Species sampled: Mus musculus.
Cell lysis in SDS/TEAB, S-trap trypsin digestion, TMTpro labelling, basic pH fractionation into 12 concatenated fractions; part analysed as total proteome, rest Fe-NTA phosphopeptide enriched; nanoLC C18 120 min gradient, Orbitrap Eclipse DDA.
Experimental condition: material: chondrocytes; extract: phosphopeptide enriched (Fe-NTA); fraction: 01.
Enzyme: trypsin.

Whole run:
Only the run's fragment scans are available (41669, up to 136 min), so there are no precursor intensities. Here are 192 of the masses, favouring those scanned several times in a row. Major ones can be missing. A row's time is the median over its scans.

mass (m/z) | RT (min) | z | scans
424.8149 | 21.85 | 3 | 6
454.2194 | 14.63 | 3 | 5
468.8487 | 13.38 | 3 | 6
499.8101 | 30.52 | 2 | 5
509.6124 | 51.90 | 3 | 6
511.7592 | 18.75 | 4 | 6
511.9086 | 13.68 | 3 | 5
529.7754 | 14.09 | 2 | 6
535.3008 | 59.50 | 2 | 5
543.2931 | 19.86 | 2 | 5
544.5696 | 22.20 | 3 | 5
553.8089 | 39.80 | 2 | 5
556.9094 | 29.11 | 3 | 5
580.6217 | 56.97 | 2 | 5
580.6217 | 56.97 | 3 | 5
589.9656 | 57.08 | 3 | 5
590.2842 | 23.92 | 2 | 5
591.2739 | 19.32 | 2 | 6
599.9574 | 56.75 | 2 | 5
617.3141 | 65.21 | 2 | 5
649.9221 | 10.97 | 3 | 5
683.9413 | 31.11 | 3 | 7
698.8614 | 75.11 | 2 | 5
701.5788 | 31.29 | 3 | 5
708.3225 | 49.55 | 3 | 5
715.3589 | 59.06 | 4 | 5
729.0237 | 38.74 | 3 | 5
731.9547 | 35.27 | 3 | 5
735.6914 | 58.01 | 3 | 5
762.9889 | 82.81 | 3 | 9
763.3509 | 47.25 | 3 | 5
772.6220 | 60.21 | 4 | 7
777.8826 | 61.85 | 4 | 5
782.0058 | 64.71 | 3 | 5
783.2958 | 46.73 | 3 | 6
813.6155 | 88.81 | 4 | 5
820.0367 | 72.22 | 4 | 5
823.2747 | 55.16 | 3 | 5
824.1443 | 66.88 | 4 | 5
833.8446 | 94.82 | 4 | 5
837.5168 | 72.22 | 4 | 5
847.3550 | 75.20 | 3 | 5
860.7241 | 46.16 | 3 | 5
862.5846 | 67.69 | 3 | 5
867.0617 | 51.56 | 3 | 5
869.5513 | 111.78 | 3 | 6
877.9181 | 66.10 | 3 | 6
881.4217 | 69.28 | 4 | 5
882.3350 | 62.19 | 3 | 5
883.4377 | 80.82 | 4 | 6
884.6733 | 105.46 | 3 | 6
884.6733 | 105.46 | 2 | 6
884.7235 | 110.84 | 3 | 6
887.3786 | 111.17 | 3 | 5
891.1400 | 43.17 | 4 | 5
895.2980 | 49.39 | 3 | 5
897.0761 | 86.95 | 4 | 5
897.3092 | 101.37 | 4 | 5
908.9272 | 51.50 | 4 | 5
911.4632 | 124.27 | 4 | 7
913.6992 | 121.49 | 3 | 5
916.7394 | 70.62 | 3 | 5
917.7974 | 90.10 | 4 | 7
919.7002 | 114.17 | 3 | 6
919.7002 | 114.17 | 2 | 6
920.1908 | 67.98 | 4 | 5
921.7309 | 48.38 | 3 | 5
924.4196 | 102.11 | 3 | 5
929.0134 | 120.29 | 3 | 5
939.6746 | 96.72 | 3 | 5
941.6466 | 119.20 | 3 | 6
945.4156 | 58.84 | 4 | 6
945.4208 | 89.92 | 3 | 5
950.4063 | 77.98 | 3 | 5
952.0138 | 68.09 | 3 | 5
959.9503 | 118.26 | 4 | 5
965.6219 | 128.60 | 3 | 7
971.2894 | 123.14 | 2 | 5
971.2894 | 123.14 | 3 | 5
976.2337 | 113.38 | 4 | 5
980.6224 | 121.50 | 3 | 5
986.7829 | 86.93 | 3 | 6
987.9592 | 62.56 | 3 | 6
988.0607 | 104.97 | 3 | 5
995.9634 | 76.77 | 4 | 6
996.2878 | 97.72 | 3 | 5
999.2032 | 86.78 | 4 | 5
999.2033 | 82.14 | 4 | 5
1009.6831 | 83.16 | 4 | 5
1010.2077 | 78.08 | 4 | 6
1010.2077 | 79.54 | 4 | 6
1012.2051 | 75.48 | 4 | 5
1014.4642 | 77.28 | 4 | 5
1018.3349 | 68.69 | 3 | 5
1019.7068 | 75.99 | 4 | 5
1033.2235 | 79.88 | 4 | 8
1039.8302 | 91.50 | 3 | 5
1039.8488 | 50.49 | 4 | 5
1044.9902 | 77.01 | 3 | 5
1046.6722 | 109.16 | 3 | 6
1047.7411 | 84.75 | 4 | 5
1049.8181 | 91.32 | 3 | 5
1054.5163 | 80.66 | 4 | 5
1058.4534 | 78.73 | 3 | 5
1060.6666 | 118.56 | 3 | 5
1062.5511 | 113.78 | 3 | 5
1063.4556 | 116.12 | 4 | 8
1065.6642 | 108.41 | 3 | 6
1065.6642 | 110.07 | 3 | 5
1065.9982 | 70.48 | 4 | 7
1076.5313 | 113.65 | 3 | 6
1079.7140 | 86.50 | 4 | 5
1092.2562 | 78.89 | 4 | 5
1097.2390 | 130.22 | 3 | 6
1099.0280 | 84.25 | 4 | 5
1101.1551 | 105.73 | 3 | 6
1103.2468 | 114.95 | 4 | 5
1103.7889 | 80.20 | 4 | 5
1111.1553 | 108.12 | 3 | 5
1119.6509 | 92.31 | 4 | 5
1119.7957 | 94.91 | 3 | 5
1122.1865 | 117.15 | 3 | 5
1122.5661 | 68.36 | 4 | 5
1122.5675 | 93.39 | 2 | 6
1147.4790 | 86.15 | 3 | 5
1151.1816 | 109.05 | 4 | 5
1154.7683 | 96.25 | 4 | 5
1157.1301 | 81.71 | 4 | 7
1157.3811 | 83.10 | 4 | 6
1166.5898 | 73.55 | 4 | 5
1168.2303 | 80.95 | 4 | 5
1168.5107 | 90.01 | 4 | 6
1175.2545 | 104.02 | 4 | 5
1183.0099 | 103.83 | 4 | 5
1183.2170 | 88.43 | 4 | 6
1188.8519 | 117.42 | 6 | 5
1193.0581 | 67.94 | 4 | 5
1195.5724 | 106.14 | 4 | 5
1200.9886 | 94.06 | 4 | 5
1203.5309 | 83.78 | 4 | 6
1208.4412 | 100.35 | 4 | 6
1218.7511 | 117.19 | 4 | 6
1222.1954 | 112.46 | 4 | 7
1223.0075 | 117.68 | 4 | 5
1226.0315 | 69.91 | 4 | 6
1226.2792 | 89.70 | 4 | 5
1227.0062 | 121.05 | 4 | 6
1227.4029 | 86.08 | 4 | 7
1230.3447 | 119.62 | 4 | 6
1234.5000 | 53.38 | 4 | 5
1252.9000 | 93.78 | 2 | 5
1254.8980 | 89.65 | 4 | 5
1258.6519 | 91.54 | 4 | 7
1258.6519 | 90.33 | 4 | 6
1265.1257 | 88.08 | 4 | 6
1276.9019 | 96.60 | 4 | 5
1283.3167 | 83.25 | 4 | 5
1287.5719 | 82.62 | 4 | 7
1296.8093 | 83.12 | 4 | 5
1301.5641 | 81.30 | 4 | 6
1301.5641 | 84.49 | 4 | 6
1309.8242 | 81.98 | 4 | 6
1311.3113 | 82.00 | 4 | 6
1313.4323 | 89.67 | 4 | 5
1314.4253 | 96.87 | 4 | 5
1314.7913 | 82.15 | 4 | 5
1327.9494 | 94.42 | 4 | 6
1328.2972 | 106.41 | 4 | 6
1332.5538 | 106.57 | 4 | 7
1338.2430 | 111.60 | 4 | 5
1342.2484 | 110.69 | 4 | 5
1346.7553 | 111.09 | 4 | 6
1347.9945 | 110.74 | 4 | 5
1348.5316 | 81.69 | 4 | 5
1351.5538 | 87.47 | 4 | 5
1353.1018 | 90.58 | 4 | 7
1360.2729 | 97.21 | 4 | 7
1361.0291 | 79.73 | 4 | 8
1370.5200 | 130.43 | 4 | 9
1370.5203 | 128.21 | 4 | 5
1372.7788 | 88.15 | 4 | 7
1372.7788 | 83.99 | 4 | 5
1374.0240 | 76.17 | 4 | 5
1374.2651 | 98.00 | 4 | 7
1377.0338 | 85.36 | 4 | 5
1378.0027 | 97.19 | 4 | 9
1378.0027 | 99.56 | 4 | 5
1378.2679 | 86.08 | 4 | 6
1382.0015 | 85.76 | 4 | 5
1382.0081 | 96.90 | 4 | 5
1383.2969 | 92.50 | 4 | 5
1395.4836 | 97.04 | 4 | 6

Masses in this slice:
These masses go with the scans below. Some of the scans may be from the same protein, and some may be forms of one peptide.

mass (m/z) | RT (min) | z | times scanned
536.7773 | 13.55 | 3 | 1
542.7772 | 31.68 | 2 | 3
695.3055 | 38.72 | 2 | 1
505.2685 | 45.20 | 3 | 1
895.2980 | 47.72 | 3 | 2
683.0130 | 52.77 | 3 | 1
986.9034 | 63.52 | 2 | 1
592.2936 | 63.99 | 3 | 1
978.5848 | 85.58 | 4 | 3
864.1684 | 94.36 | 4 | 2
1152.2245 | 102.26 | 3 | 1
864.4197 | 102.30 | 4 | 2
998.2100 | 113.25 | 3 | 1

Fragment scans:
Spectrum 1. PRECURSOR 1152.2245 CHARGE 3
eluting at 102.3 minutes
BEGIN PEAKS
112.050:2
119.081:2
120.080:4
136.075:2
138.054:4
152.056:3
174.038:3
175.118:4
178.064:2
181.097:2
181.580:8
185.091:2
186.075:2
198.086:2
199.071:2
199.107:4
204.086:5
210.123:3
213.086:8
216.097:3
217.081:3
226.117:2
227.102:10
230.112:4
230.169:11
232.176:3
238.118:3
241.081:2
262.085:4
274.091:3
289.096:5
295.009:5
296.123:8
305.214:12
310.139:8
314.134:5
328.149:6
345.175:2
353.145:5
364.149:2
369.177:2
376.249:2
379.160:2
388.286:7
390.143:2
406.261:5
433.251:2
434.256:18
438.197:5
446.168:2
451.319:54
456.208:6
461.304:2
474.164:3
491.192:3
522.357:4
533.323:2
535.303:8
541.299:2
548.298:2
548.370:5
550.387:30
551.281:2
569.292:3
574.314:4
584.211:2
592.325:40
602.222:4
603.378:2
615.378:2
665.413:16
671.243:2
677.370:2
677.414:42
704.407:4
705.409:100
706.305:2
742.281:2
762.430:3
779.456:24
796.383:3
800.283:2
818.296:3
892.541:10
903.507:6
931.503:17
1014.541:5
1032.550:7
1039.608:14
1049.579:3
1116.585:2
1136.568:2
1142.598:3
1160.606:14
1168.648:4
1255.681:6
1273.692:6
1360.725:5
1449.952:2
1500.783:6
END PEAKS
Annotation:
mz,ion
120.080,imm(F)
185.091,internal PD-CO
198.086,internal QS-H2O
199.071,internal DT-H2O
199.107,internal PE-CO
213.086,internal PD
216.097,internal QS
217.081,internal DT
227.102,internal PE
230.112,internal TQ
262.085,internal TC(cam)
289.096,internal C(cam)Q
296.123,internal PDT-H2O
305.214,cleaved tag
310.139,internal PET-H2O
314.134,internal PDT
328.149,internal PET
364.149,internal SEF
390.143,internal TC(cam)Q
406.261,a1
434.256,b1
451.319,y1
456.208,internal PETQ
474.164,internal PDTC(cam)
535.303,b2
550.387,y2
569.292,internal PETQL
574.314,b3-H2O
592.325,b3
602.222,internal PDTC(cam)Q
665.413,y3
677.414,a4
705.409,b4
762.430,y4-NH3
779.456,y4
892.541,y5
903.507,a6
931.503,b6
1014.541,b7-H2O
1032.550,b7
1039.608,y6
1142.598,b8-H2O
1160.606,b8
1168.648,y7
1255.681,y8
1273.692,b9
1360.725,b10
1500.783,b12-H3PO4
Top candidate: (tmtpro)-ETGLPETQLSGT(ph)PDTC(cam)QSEFLNDVK(tmtpro)
Estimated probability: 80%
Not ruled out: (tmtpro)-ETGLPETQLSGTPDT(ph)C(cam)QSEFLNDVK(tmtpro) (confidence 10%)
Localization is not certain.
Protein: Protein prune homolog 2 (Prune2, Q52KR3)

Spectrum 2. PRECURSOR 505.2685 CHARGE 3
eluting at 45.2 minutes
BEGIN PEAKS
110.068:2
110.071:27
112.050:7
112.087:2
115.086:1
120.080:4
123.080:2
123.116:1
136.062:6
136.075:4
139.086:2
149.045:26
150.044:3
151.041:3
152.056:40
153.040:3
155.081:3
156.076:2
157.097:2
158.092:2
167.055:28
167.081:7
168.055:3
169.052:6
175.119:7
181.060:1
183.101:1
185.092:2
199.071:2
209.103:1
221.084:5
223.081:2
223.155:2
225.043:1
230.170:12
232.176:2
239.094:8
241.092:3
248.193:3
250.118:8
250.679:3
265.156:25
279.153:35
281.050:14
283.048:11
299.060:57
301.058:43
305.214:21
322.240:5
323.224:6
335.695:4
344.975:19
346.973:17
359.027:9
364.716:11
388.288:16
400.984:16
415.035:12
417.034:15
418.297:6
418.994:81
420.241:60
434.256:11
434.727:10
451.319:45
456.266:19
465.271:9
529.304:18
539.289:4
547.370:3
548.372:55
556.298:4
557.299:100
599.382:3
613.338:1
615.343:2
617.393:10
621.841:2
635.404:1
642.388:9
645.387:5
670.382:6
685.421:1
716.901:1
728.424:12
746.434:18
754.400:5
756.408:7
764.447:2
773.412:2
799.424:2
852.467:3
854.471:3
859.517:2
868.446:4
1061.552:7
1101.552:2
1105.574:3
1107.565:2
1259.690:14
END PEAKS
Annotation:
mz,ion
110.071,imm(H)
279.153,b2 2+
305.214,cleaved tag
335.695,b3 2+
420.241,b1
434.727,b5-H3PO4 2+
451.319,y1
529.304,a2
539.289,b2-H2O
548.372,y2
557.299,b2
617.393,y3-H3PO4
642.388,a3
670.382,b3
746.434,y4-H3PO4
799.424,b4
859.517,y5-H3PO4
868.446,b5-H3PO4
Top candidate: (tmtpro)-DHIES(ph)PK(tmtpro)
Estimated probability: 99%
Protein: Calmodulin-regulated spectrin-associated protein 2 (Camsap2, Q8C1B1)

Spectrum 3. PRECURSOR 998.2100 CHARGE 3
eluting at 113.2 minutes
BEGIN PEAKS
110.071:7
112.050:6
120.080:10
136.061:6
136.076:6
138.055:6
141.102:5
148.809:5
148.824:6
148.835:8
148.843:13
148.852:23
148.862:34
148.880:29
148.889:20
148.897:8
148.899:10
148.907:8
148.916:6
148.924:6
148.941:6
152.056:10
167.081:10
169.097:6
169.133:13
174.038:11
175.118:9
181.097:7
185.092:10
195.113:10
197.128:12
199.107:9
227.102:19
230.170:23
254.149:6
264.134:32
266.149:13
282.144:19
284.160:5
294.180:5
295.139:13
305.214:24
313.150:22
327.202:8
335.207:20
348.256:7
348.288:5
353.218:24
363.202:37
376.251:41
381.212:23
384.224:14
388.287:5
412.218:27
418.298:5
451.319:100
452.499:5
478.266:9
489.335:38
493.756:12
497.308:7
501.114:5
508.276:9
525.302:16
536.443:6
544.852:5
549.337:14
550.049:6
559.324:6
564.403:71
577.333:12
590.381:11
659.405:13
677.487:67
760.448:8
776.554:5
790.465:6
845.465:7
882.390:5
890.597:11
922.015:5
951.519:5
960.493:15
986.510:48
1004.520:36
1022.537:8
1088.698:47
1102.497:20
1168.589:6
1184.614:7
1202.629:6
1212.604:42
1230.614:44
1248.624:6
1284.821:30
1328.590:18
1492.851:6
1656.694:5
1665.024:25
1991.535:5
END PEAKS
Annotation:
mz,ion
264.134,internal PPS-H2O
266.149,internal PSV-H2O
282.144,internal PPS
284.160,internal PSV
294.180,internal PVP
295.139,internal PTN-H2O
305.214,cleaved tag
313.150,internal PTN
327.202,internal NVL
348.256,a1
376.251,b1
381.212,internal PPSV
412.218,internal VPTN
451.319,y1
478.266,internal PPSVP
489.335,b2
525.302,internal PTNVL
544.852,y7 2+
564.403,y2
577.333,internal PPSVPV
590.381,b3
659.405,b4-H3PO4
677.487,y3
760.448,b5-H3PO4
776.554,y4
890.597,y5
1004.520,b7-H3PO4
1088.698,y7
1102.497,b7
1230.614,b9-H3PO4
1284.821,y9
1328.590,b9
1665.024,y13
Top candidate: (tmtpro)-ALTS(ph)TEDPEPPSVPVPTNVLIK(tmtpro)
Estimated probability: 65%
Not ruled out: (tmtpro)-ALTST(ph)EDPEPPSVPVPTNVLIK(tmtpro) (confidence 30%)
Localization is not certain.
Protein: Interferon gamma receptor 1 (Ifngr1, P15261)

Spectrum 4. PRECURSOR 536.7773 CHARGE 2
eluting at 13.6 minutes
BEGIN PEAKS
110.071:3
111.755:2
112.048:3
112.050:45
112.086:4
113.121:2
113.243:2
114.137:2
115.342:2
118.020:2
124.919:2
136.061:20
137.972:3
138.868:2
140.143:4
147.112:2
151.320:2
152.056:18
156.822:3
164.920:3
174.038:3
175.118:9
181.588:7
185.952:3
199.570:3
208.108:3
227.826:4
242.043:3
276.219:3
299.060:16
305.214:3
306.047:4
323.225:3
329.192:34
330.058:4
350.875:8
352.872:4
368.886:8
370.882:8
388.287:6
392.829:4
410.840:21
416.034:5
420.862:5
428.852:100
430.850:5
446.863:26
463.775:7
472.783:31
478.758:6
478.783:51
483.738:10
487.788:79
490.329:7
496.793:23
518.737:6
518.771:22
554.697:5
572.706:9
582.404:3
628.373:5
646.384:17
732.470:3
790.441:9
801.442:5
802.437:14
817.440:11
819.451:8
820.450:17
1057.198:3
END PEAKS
Annotation: -
Top candidate: unassigned

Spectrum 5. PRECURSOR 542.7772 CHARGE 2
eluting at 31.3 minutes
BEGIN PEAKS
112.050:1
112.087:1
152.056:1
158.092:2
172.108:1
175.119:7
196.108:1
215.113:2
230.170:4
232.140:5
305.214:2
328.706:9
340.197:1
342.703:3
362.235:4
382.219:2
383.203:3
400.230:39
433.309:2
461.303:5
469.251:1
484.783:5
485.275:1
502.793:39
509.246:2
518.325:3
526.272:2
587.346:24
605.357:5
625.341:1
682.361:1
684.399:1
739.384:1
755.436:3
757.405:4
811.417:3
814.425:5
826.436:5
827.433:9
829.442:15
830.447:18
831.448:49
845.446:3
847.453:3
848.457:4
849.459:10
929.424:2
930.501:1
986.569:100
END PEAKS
Annotation:
mz,ion
112.087,imm(R-NH3)
158.092,y1-NH3
175.119,y1
215.113,y2-NH3
232.140,y2
305.214,cleaved tag
362.235,b1
382.219,y4-H2O
383.203,y4-NH3
400.230,y4
433.309,a2
461.303,b2
469.251,y5-H3PO4
518.325,b3
526.272,y6-H3PO4
587.346,b4-H3PO4
625.341,y7-H3PO4
684.399,b5-H3PO4
755.436,b6-H3PO4
Top candidate: (tmtpro)-GVGS(ph)PAGR
Estimated probability: 99%
Protein: Histone-lysine N-methyltransferase NSD2 (Nsd2, Q8BVE8)

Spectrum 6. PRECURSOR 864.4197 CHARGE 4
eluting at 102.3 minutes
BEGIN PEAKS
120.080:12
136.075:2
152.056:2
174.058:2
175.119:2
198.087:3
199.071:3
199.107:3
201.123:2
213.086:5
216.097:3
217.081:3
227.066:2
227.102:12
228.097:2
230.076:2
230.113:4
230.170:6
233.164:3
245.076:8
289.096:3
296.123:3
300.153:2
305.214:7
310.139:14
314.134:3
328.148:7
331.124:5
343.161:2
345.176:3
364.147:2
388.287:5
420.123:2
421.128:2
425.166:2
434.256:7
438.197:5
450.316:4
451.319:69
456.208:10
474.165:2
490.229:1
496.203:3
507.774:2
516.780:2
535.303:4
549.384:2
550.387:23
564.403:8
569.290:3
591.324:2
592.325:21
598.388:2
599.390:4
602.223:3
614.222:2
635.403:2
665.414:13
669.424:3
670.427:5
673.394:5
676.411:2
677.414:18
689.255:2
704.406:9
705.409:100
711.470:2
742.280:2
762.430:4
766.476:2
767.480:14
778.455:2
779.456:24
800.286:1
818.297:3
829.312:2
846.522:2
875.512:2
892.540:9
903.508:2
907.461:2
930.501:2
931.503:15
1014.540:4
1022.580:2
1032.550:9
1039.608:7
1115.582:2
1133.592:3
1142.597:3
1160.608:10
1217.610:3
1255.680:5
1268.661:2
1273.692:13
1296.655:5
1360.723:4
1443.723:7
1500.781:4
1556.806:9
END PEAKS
Annotation:
mz,ion
120.080,imm(F)
198.087,internal QS-H2O
199.071,internal DT-H2O
199.107,internal PE-CO
201.123,internal LS
213.086,internal PD
216.097,internal QS
217.081,internal DT
227.102,internal PE
230.076,internal ND
230.113,internal TQ
289.096,internal C(cam)Q
296.123,internal PDT-H2O
305.214,cleaved tag
310.139,internal PET-H2O
314.134,internal PDT
328.148,internal PET
343.161,internal LND
364.147,internal SEF
434.256,b1
451.319,y1
456.208,internal PETQ
474.165,internal PDTC(cam)
490.229,internal FLND
535.303,b2
550.387,y2
569.290,internal PETQL
592.325,b3
602.223,internal PDTC(cam)Q
665.414,y3
677.414,a4
689.255,internal PDTC(cam)QS
705.409,b4
762.430,y4-NH3
779.456,y4
875.512,y5-NH3
892.540,y5
903.508,a6
931.503,b6
1014.540,b7-H2O
1022.580,y6-NH3
1032.550,b7
1039.608,y6
1142.597,b8-H2O
1160.608,b8
1255.680,y8
1273.692,b9
1360.723,b10
1500.781,b12-H3PO4
Top candidate: (tmtpro)-ETGLPETQLSGT(ph)PDTC(cam)QSEFLNDVK(tmtpro)
Estimated probability: 85%
Not ruled out: (tmtpro)-ETGLPETQLSGTPDT(ph)C(cam)QSEFLNDVK(tmtpro) (confidence 10%)
Localization is not certain.
Protein: Protein prune homolog 2 (Prune2, Q52KR3)

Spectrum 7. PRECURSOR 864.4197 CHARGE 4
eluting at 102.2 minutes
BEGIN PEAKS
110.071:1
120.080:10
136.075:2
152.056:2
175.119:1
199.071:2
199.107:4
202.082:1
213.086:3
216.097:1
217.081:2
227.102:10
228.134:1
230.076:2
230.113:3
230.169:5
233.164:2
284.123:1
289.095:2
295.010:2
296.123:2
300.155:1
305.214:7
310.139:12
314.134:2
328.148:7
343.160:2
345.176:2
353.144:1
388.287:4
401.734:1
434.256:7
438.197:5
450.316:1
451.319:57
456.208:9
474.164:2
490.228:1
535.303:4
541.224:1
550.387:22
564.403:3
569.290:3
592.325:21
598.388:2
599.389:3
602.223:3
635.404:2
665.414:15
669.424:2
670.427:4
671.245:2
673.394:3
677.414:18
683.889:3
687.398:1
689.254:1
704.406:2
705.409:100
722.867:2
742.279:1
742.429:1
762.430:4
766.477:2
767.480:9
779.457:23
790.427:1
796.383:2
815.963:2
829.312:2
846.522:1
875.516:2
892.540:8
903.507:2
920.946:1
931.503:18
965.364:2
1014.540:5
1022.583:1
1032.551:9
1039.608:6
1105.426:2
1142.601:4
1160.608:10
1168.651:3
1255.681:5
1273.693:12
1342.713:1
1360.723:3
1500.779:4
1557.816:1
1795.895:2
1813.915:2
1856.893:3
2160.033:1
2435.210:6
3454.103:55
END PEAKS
The same precursor as scan 6 and at about the same time. Shared peaks include that scan's b10, y1, y2, y3, y4, y5, y6 and y8.
Annotation:
mz,ion
120.080,imm(F)
199.071,internal DT-H2O
199.107,internal PE-CO
202.082,internal ND-CO
213.086,internal PD
216.097,internal QS
217.081,internal DT
227.102,internal PE
228.134,internal LN
230.076,internal ND
230.113,internal TQ
289.095,internal C(cam)Q
296.123,internal PDT-H2O
305.214,cleaved tag
310.139,internal PET-H2O
314.134,internal PDT
328.148,internal PET
343.160,internal LND
434.256,b1
451.319,y1
456.208,internal PETQ
474.164,internal PDTC(cam)
490.228,internal FLND
535.303,b2
550.387,y2
569.290,internal PETQL
592.325,b3
602.223,internal PDTC(cam)Q
665.414,y3
677.414,a4
687.398,b4-H2O
689.254,internal PDTC(cam)QS
705.409,b4
762.430,y4-NH3
779.457,y4
875.516,y5-NH3
892.540,y5
903.507,a6
931.503,b6
1014.540,b7-H2O
1022.583,y6-NH3
1032.551,b7
1039.608,y6
1142.601,b8-H2O
1160.608,b8
1168.651,y7
1255.681,y8
1273.693,b9
1342.713,b10-H2O
1360.723,b10
1500.779,b12-H3PO4
1813.915,b15-H3PO4
1856.893,y13
Top candidate: (tmtpro)-ETGLPETQLSGT(ph)PDTC(cam)QSEFLNDVK(tmtpro)
Estimated probability: 90%
Not ruled out: (tmtpro)-ETGLPETQLS(ph)GTPDTC(cam)QSEFLNDVK(tmtpro) (confidence 5%)
Localization is not certain.
Protein: Protein prune homolog 2 (Prune2, Q52KR3)

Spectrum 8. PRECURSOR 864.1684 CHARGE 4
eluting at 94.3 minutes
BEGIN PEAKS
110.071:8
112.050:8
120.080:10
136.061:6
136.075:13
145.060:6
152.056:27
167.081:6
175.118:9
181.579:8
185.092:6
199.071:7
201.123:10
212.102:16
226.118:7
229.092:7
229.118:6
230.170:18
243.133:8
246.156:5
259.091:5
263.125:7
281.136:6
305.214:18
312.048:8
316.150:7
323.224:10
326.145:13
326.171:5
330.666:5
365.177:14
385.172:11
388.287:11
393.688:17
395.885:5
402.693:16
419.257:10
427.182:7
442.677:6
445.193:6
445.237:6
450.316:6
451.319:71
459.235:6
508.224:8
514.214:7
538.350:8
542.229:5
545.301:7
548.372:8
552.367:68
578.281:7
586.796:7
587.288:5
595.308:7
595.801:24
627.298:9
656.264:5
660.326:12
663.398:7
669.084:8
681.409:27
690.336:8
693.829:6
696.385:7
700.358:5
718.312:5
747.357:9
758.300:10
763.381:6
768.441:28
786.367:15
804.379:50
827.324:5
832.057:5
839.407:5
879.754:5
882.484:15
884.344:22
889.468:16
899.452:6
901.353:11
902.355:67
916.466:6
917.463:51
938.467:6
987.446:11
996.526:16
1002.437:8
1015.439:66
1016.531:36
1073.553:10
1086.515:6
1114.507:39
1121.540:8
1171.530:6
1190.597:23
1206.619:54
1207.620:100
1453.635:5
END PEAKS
Annotation:
mz,ion
145.060,internal SG
201.123,internal SI
212.102,internal PN
229.092,internal NN
229.118,internal DL
243.133,internal LE
305.214,cleaved tag
316.150,internal ISD
326.145,internal PNN
419.257,b1
445.193,internal SDLE
451.319,y1
545.301,b3-H3PO4
552.367,y2
595.308,y8-H2O 2+
595.801,y8-NH3 2+
656.264,internal PNNNSE
660.326,b4-H3PO4
663.398,y3-H2O
681.409,y3
747.357,b5-H3PO4
758.300,b4
768.441,y4
804.379,b6-H3PO4
827.324,b5-H2O
882.484,y5
884.344,b6-H2O
902.355,b6
917.463,b7-H3PO4
987.446,a7
996.526,y6
1015.439,b7
1016.531,b8-H3PO4
1073.553,b9-H3PO4
1086.515,a8
1114.507,b8
1171.530,b9
1190.597,y8-NH3
1207.620,y8
Top candidate: (tmtpro)-NGS(ph)DSGLVGSGSSISDLESLPNNNSETK(tmtpro)
Estimated probability: 99%
Protein: Interferon gamma receptor 1 (Ifngr1, P15261)

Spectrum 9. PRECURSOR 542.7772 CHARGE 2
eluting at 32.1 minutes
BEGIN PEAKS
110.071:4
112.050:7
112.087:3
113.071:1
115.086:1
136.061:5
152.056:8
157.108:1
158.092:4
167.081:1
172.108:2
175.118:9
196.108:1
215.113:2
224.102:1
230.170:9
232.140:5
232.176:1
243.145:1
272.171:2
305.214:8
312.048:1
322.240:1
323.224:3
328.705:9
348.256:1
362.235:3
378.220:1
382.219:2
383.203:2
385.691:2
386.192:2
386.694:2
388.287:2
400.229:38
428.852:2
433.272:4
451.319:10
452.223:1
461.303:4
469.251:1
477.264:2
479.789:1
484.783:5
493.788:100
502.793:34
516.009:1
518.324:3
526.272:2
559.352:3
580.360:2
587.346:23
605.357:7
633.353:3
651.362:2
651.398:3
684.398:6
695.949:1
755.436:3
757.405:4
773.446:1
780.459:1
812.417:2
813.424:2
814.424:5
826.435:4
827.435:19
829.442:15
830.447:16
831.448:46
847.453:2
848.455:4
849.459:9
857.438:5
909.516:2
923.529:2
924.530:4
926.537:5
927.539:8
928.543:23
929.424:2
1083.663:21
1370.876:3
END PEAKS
Same precursor as scan 5. Shared peaks include that scan's b1, b2, b3, y1, y2 and y4.
Annotation:
mz,ion
112.087,imm(R-NH3)
157.108,y1-H2O
158.092,y1-NH3
175.118,y1
215.113,y2-NH3
232.140,y2
305.214,cleaved tag
362.235,b1
382.219,y4-H2O
383.203,y4-NH3
400.229,y4
461.303,b2
469.251,y5-H3PO4
493.788,precursor-H3PO4 2+
518.324,b3
526.272,y6-H3PO4
587.346,b4-H3PO4
684.398,b5-H3PO4
755.436,b6-H3PO4
Top candidate: (tmtpro)-GVGS(ph)PAGR
Estimated probability: 99%
Protein: Histone-lysine N-methyltransferase NSD2 (Nsd2, Q8BVE8)

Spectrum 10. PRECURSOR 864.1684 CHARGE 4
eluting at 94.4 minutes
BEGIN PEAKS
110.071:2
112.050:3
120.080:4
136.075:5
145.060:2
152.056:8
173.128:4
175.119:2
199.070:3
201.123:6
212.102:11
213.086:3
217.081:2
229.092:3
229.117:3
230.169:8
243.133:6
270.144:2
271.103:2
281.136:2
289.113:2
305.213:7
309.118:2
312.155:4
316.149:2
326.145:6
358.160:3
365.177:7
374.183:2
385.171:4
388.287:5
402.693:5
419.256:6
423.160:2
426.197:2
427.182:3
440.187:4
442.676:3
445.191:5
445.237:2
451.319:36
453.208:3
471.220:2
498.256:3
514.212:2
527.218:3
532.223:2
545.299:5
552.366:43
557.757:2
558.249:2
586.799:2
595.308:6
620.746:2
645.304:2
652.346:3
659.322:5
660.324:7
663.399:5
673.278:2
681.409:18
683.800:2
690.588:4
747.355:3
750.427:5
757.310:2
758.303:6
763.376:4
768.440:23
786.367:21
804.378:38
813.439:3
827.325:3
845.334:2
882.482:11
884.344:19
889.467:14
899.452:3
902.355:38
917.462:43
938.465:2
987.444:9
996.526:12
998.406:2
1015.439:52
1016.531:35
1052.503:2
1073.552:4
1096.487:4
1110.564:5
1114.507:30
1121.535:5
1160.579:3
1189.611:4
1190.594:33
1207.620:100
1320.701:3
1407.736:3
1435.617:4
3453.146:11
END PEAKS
The same precursor as scan 8 and at about the same time. Shared peaks include scan 8's b8, y1, y2, y3, y4, y5, y6 and y8.
Annotation:
mz,ion
145.060,internal SG
173.128,internal SI-CO
199.070,internal ES-H2O
201.123,internal SI
212.102,internal PN
217.081,internal ES
229.092,internal NN
229.117,internal DL
243.133,internal LE
289.113,internal GSGS
305.213,cleaved tag
316.149,internal ISD
326.145,internal PNN
358.160,internal DLE
419.256,b1
440.187,internal PNNN
445.191,internal SDLE
451.319,y1
527.218,internal PNNNS
545.299,b3-H3PO4
552.366,y2
595.308,y8-H2O 2+
652.346,y9-NH3 2+
660.324,b4-H3PO4
663.399,y3-H2O
681.409,y3
747.355,b5-H3PO4
750.427,y4-H2O
758.303,b4
768.440,y4
804.378,b6-H3PO4
827.325,b5-H2O
845.334,b5
882.482,y5
884.344,b6-H2O
902.355,b6
917.462,b7-H3PO4
987.444,a7
996.526,y6
998.406,b7-NH3
1015.439,b7
1016.531,b8-H3PO4
1073.552,b9-H3PO4
1096.487,b8-H2O
1110.564,y7
1114.507,b8
1160.579,b10-H3PO4
1189.611,y8-H2O
1190.594,y8-NH3
1207.620,y8
1320.701,y9
1407.736,y10
Top candidate: (tmtpro)-NGS(ph)DSGLVGSGSSISDLESLPNNNSETK(tmtpro)
Estimated probability: 99%
Protein: Interferon gamma receptor 1 (Ifngr1, P15261)

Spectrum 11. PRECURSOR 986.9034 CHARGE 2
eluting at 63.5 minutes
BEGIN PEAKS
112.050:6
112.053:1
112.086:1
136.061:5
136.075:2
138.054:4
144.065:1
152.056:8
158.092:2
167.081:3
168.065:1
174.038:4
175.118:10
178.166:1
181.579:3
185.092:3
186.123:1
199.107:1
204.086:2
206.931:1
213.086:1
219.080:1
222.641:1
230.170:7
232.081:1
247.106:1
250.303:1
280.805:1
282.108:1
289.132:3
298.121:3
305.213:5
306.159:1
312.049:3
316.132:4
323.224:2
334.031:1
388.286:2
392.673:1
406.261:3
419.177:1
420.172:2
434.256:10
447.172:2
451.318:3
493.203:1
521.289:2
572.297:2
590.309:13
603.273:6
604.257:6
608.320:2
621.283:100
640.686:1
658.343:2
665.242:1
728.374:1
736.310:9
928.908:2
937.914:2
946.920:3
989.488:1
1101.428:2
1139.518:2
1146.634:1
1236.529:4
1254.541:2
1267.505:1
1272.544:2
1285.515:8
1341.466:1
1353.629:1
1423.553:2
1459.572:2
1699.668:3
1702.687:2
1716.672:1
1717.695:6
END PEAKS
Annotation:
mz,ion
112.086,imm(R-NH3)
136.075,imm(Y)
158.092,y1-NH3
167.081,internal PS-H2O
175.118,y1
185.092,internal PS
213.086,internal DP
219.080,internal SM
289.132,y2-NH3
298.121,internal PSM-H2O
305.213,cleaved tag
306.159,y2
316.132,internal PSM
406.261,a1
420.172,y3-NH3
434.256,b1
447.172,internal PSMM
521.289,b2
590.309,b3-H3PO4
603.273,y5-H2O
604.257,y5-NH3
621.283,y5
665.242,internal PSSYDD
736.310,y6
937.914,precursor-H3PO4 2+
1101.428,y9
1139.518,b8-H3PO4
1254.541,b9-H3PO4
1267.505,y11-H2O
1285.515,y11
Top candidate: (tmtpro)-ESS(ph)PSSYDDPSMMR
Estimated probability: 85%
Not ruled out: (tmtpro)-ESSPS(ph)SYDDPSMMR (confidence 10%)
Localization is not certain.
Protein: Protein prune homolog 2 (Prune2, Q52KR3)

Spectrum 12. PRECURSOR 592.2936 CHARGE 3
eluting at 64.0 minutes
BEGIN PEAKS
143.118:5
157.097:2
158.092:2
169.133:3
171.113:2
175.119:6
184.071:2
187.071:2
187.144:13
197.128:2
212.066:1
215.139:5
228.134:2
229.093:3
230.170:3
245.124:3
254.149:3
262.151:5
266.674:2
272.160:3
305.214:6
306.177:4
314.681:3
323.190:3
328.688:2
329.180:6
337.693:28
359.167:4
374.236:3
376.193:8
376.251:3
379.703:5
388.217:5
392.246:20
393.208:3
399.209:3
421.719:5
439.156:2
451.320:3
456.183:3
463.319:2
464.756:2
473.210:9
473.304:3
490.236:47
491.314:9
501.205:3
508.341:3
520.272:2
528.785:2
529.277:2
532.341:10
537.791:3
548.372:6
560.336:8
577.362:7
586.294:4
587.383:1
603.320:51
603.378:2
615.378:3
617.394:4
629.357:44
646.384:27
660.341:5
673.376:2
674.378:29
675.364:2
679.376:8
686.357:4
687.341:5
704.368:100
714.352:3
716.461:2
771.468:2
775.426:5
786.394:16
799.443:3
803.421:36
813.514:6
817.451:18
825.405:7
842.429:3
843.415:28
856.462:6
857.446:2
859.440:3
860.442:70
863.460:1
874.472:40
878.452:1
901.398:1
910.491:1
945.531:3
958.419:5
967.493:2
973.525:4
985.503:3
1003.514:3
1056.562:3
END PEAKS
Annotation:
mz,ion
143.118,internal GL-CO
158.092,y1-NH3
171.113,internal GL
175.119,y1
187.071,internal EG
187.144,internal LT-CO
197.128,internal LT-H2O
215.139,internal LT
228.134,internal LN
229.093,internal NN
245.124,y2-NH3
254.149,internal GLT-H2O
262.151,y2
272.160,internal GLT
305.214,cleaved tag
329.180,internal TLN
359.167,y3-NH3
376.193,y3
392.246,b1
463.319,a2
473.210,y4-NH3
473.304,b2-H2O
490.236,y4
491.314,b2
560.336,b3-H3PO4
586.294,precursor-H2O 3+
603.320,y5
674.378,b4-H3PO4
686.357,y6-H2O
687.341,y6-NH3
704.368,y6
799.443,y7-H2O
803.421,b5-H3PO4
817.451,y7
856.462,y8-H2O
857.446,y8-NH3
860.442,b6-H3PO4
874.472,y8
901.398,b5
958.419,b6
973.525,b7-H3PO4
985.503,y9-H2O
1003.514,y9
Top candidate: (tmtpro)-SVS(ph)NEGLTLNNSR
Estimated probability: 99%
Protein: Calmodulin-regulated spectrin-associated protein 2 (Camsap2, Q8C1B1)

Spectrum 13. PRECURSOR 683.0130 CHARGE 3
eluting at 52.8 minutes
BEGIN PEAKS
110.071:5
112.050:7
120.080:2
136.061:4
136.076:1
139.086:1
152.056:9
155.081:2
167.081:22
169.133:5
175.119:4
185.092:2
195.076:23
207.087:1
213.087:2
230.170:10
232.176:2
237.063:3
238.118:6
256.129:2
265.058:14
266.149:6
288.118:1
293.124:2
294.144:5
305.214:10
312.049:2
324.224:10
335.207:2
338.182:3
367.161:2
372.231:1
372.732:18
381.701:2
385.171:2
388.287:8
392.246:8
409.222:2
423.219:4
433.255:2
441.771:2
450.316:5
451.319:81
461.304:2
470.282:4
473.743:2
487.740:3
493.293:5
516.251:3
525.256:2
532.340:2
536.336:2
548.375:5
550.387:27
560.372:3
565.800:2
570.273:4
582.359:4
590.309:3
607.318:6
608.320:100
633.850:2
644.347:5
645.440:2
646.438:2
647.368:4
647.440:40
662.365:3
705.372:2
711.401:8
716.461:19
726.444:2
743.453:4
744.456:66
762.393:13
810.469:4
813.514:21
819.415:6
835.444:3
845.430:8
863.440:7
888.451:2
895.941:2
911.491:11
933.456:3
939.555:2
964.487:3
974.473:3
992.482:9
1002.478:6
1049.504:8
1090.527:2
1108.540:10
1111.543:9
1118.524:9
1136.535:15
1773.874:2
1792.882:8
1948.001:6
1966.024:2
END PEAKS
Annotation:
mz,ion
155.081,internal PG
167.081,internal SP-H2O
185.092,internal SP
213.087,internal DP
237.063,internal PS(ph)-CO
238.118,internal PGT-H2O
256.129,internal PGT
265.058,internal PS(ph)
288.118,internal GTE
305.214,cleaved tag
324.224,y3 2+
385.171,internal PGTE
392.246,b1
451.319,y1
493.293,b2
550.387,y2
590.309,b3-H2O
608.320,b3
647.440,y3
705.372,b4
716.461,y4-H3PO4
762.393,b5
813.514,y5-H3PO4
835.444,a6
845.430,b6-H2O
863.440,b6
911.491,y5
964.487,a7
974.473,b7-H2O
992.482,b7
1049.504,b8
1108.540,a9
1118.524,b9-H2O
1136.535,b9
Top candidate: (tmtpro)-STDPGTEGSPS(ph)PVK(tmtpro)
Estimated probability: 99%
Protein: Zinc finger protein 646 (Zfp646, Q6NV66)

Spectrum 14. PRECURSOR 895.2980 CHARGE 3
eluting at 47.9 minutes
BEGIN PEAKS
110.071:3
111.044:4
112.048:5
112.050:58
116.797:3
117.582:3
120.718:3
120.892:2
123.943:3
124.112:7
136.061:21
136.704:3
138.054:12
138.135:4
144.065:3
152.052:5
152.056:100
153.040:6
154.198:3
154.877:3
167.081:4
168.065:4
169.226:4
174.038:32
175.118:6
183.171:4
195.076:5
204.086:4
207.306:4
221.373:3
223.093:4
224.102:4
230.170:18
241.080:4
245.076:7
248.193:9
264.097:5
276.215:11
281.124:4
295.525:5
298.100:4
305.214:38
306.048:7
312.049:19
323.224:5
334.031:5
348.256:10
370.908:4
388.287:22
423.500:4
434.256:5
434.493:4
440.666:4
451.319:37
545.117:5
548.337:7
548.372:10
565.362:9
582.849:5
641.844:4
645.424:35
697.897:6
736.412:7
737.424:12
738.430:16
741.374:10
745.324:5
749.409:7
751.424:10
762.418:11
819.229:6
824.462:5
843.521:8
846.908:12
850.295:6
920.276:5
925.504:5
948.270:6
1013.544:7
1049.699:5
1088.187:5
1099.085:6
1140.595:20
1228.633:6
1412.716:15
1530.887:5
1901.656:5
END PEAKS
Annotation: -
Top candidate: no reliable match

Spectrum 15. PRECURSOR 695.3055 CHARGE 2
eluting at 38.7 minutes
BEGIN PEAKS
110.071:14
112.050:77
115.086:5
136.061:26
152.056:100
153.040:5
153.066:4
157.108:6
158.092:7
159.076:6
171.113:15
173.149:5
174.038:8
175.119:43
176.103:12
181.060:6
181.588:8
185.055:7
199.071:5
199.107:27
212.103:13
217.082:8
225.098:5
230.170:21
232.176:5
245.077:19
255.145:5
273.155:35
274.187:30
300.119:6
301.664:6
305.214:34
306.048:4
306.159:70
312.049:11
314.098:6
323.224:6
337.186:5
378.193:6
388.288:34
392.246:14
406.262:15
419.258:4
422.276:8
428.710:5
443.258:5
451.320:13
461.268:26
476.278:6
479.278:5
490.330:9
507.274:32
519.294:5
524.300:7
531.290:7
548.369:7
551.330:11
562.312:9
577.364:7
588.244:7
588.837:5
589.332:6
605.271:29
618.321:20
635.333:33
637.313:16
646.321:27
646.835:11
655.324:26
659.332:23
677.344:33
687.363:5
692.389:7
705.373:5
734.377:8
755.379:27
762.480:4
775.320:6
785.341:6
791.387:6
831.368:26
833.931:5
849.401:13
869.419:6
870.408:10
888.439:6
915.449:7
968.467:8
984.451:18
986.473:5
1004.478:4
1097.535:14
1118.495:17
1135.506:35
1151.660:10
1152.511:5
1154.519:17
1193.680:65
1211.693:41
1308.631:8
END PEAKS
Annotation:
mz,ion
157.108,y1-H2O
158.092,y1-NH3
175.119,y1
305.214,cleaved tag
306.159,y2
392.246,b1
461.268,b2-H3PO4
588.244,y5-NH3
605.271,y5
646.321,precursor-H3PO4 2+
687.363,b4-H3PO4
785.341,b4
831.368,y7
986.473,b7-H3PO4
Top candidate: (tmtpro)-SS(ph)PEPSDMR
Estimated probability: 99%
Protein: Protein prune homolog 2 (Prune2, Q52KR3)

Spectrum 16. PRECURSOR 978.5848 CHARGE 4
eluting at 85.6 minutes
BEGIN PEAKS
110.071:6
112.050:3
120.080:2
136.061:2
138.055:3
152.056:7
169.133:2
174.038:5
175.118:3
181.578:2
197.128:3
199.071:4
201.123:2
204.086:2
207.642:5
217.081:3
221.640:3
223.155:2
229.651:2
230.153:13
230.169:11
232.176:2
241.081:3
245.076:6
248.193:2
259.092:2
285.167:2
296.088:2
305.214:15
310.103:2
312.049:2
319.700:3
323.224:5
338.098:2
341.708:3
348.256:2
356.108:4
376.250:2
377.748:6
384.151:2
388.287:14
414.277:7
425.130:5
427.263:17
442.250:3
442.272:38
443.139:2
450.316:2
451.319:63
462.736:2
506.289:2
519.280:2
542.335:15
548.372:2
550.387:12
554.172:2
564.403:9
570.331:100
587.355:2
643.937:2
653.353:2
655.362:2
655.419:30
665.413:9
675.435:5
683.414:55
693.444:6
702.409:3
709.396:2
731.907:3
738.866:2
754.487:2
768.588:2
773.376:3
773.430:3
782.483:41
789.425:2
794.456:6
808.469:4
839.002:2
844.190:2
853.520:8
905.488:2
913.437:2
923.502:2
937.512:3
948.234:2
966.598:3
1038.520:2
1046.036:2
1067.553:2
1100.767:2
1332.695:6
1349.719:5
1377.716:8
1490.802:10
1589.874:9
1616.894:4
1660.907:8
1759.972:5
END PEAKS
Annotation: -
Top candidate: unknown

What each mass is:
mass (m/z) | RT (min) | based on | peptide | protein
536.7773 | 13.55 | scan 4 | unassigned | -
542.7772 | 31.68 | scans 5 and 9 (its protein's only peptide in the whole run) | (tmtpro)-GVGS(ph)PAGR | Nsd2 (rests on one peptide)
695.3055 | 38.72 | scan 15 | (tmtpro)-SS(ph)PEPSDMR | Prune2
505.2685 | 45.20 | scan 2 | (tmtpro)-DHIES(ph)PK(tmtpro) | Camsap2
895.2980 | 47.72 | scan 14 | unassigned | -
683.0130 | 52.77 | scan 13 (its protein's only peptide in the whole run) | (tmtpro)-STDPGTEGSPS(ph)PVK(tmtpro) | Zfp646 (rests on one peptide)
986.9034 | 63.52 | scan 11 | (tmtpro)-ESS(ph)PSSYDDPSMMR (site uncertain) | Prune2
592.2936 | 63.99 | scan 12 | (tmtpro)-SVS(ph)NEGLTLNNSR | Camsap2
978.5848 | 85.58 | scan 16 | unassigned | -
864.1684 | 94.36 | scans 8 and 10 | (tmtpro)-NGS(ph)DSGLVGSGSSISDLESLPNNNSETK(tmtpro) | Ifngr1
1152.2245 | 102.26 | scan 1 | (tmtpro)-ETGLPETQLSGT(ph)PDTC(cam)QSEFLNDVK(tmtpro) (site uncertain) | Prune2
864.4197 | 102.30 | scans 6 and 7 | (tmtpro)-ETGLPETQLSGT(ph)PDTC(cam)QSEFLNDVK(tmtpro) (site uncertain) | Prune2
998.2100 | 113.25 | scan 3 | (tmtpro)-ALTS(ph)TEDPEPPSVPVPTNVLIK(tmtpro) (site uncertain) | Ifngr1

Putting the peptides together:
- Scans 1, 6, 7, 11 and 15: 3 peptides of Protein prune homolog 2 (Prune2, Q52KR3). These scans cover residues 1070-1083, 2170-2178 and 2565-2589 of its 3084 residues.
- Scans 2 and 12: 2 peptides of Calmodulin-regulated spectrin-associated protein 2 (Camsap2, Q8C1B1). These scans cover residues 437-449 and 1244-1250 of its 1461 residues.
- Scans 3, 8 and 10: 2 peptides of Interferon gamma receptor 1 (Ifngr1, P15261). These scans cover residues 26-47 and 400-427 of its 477 residues.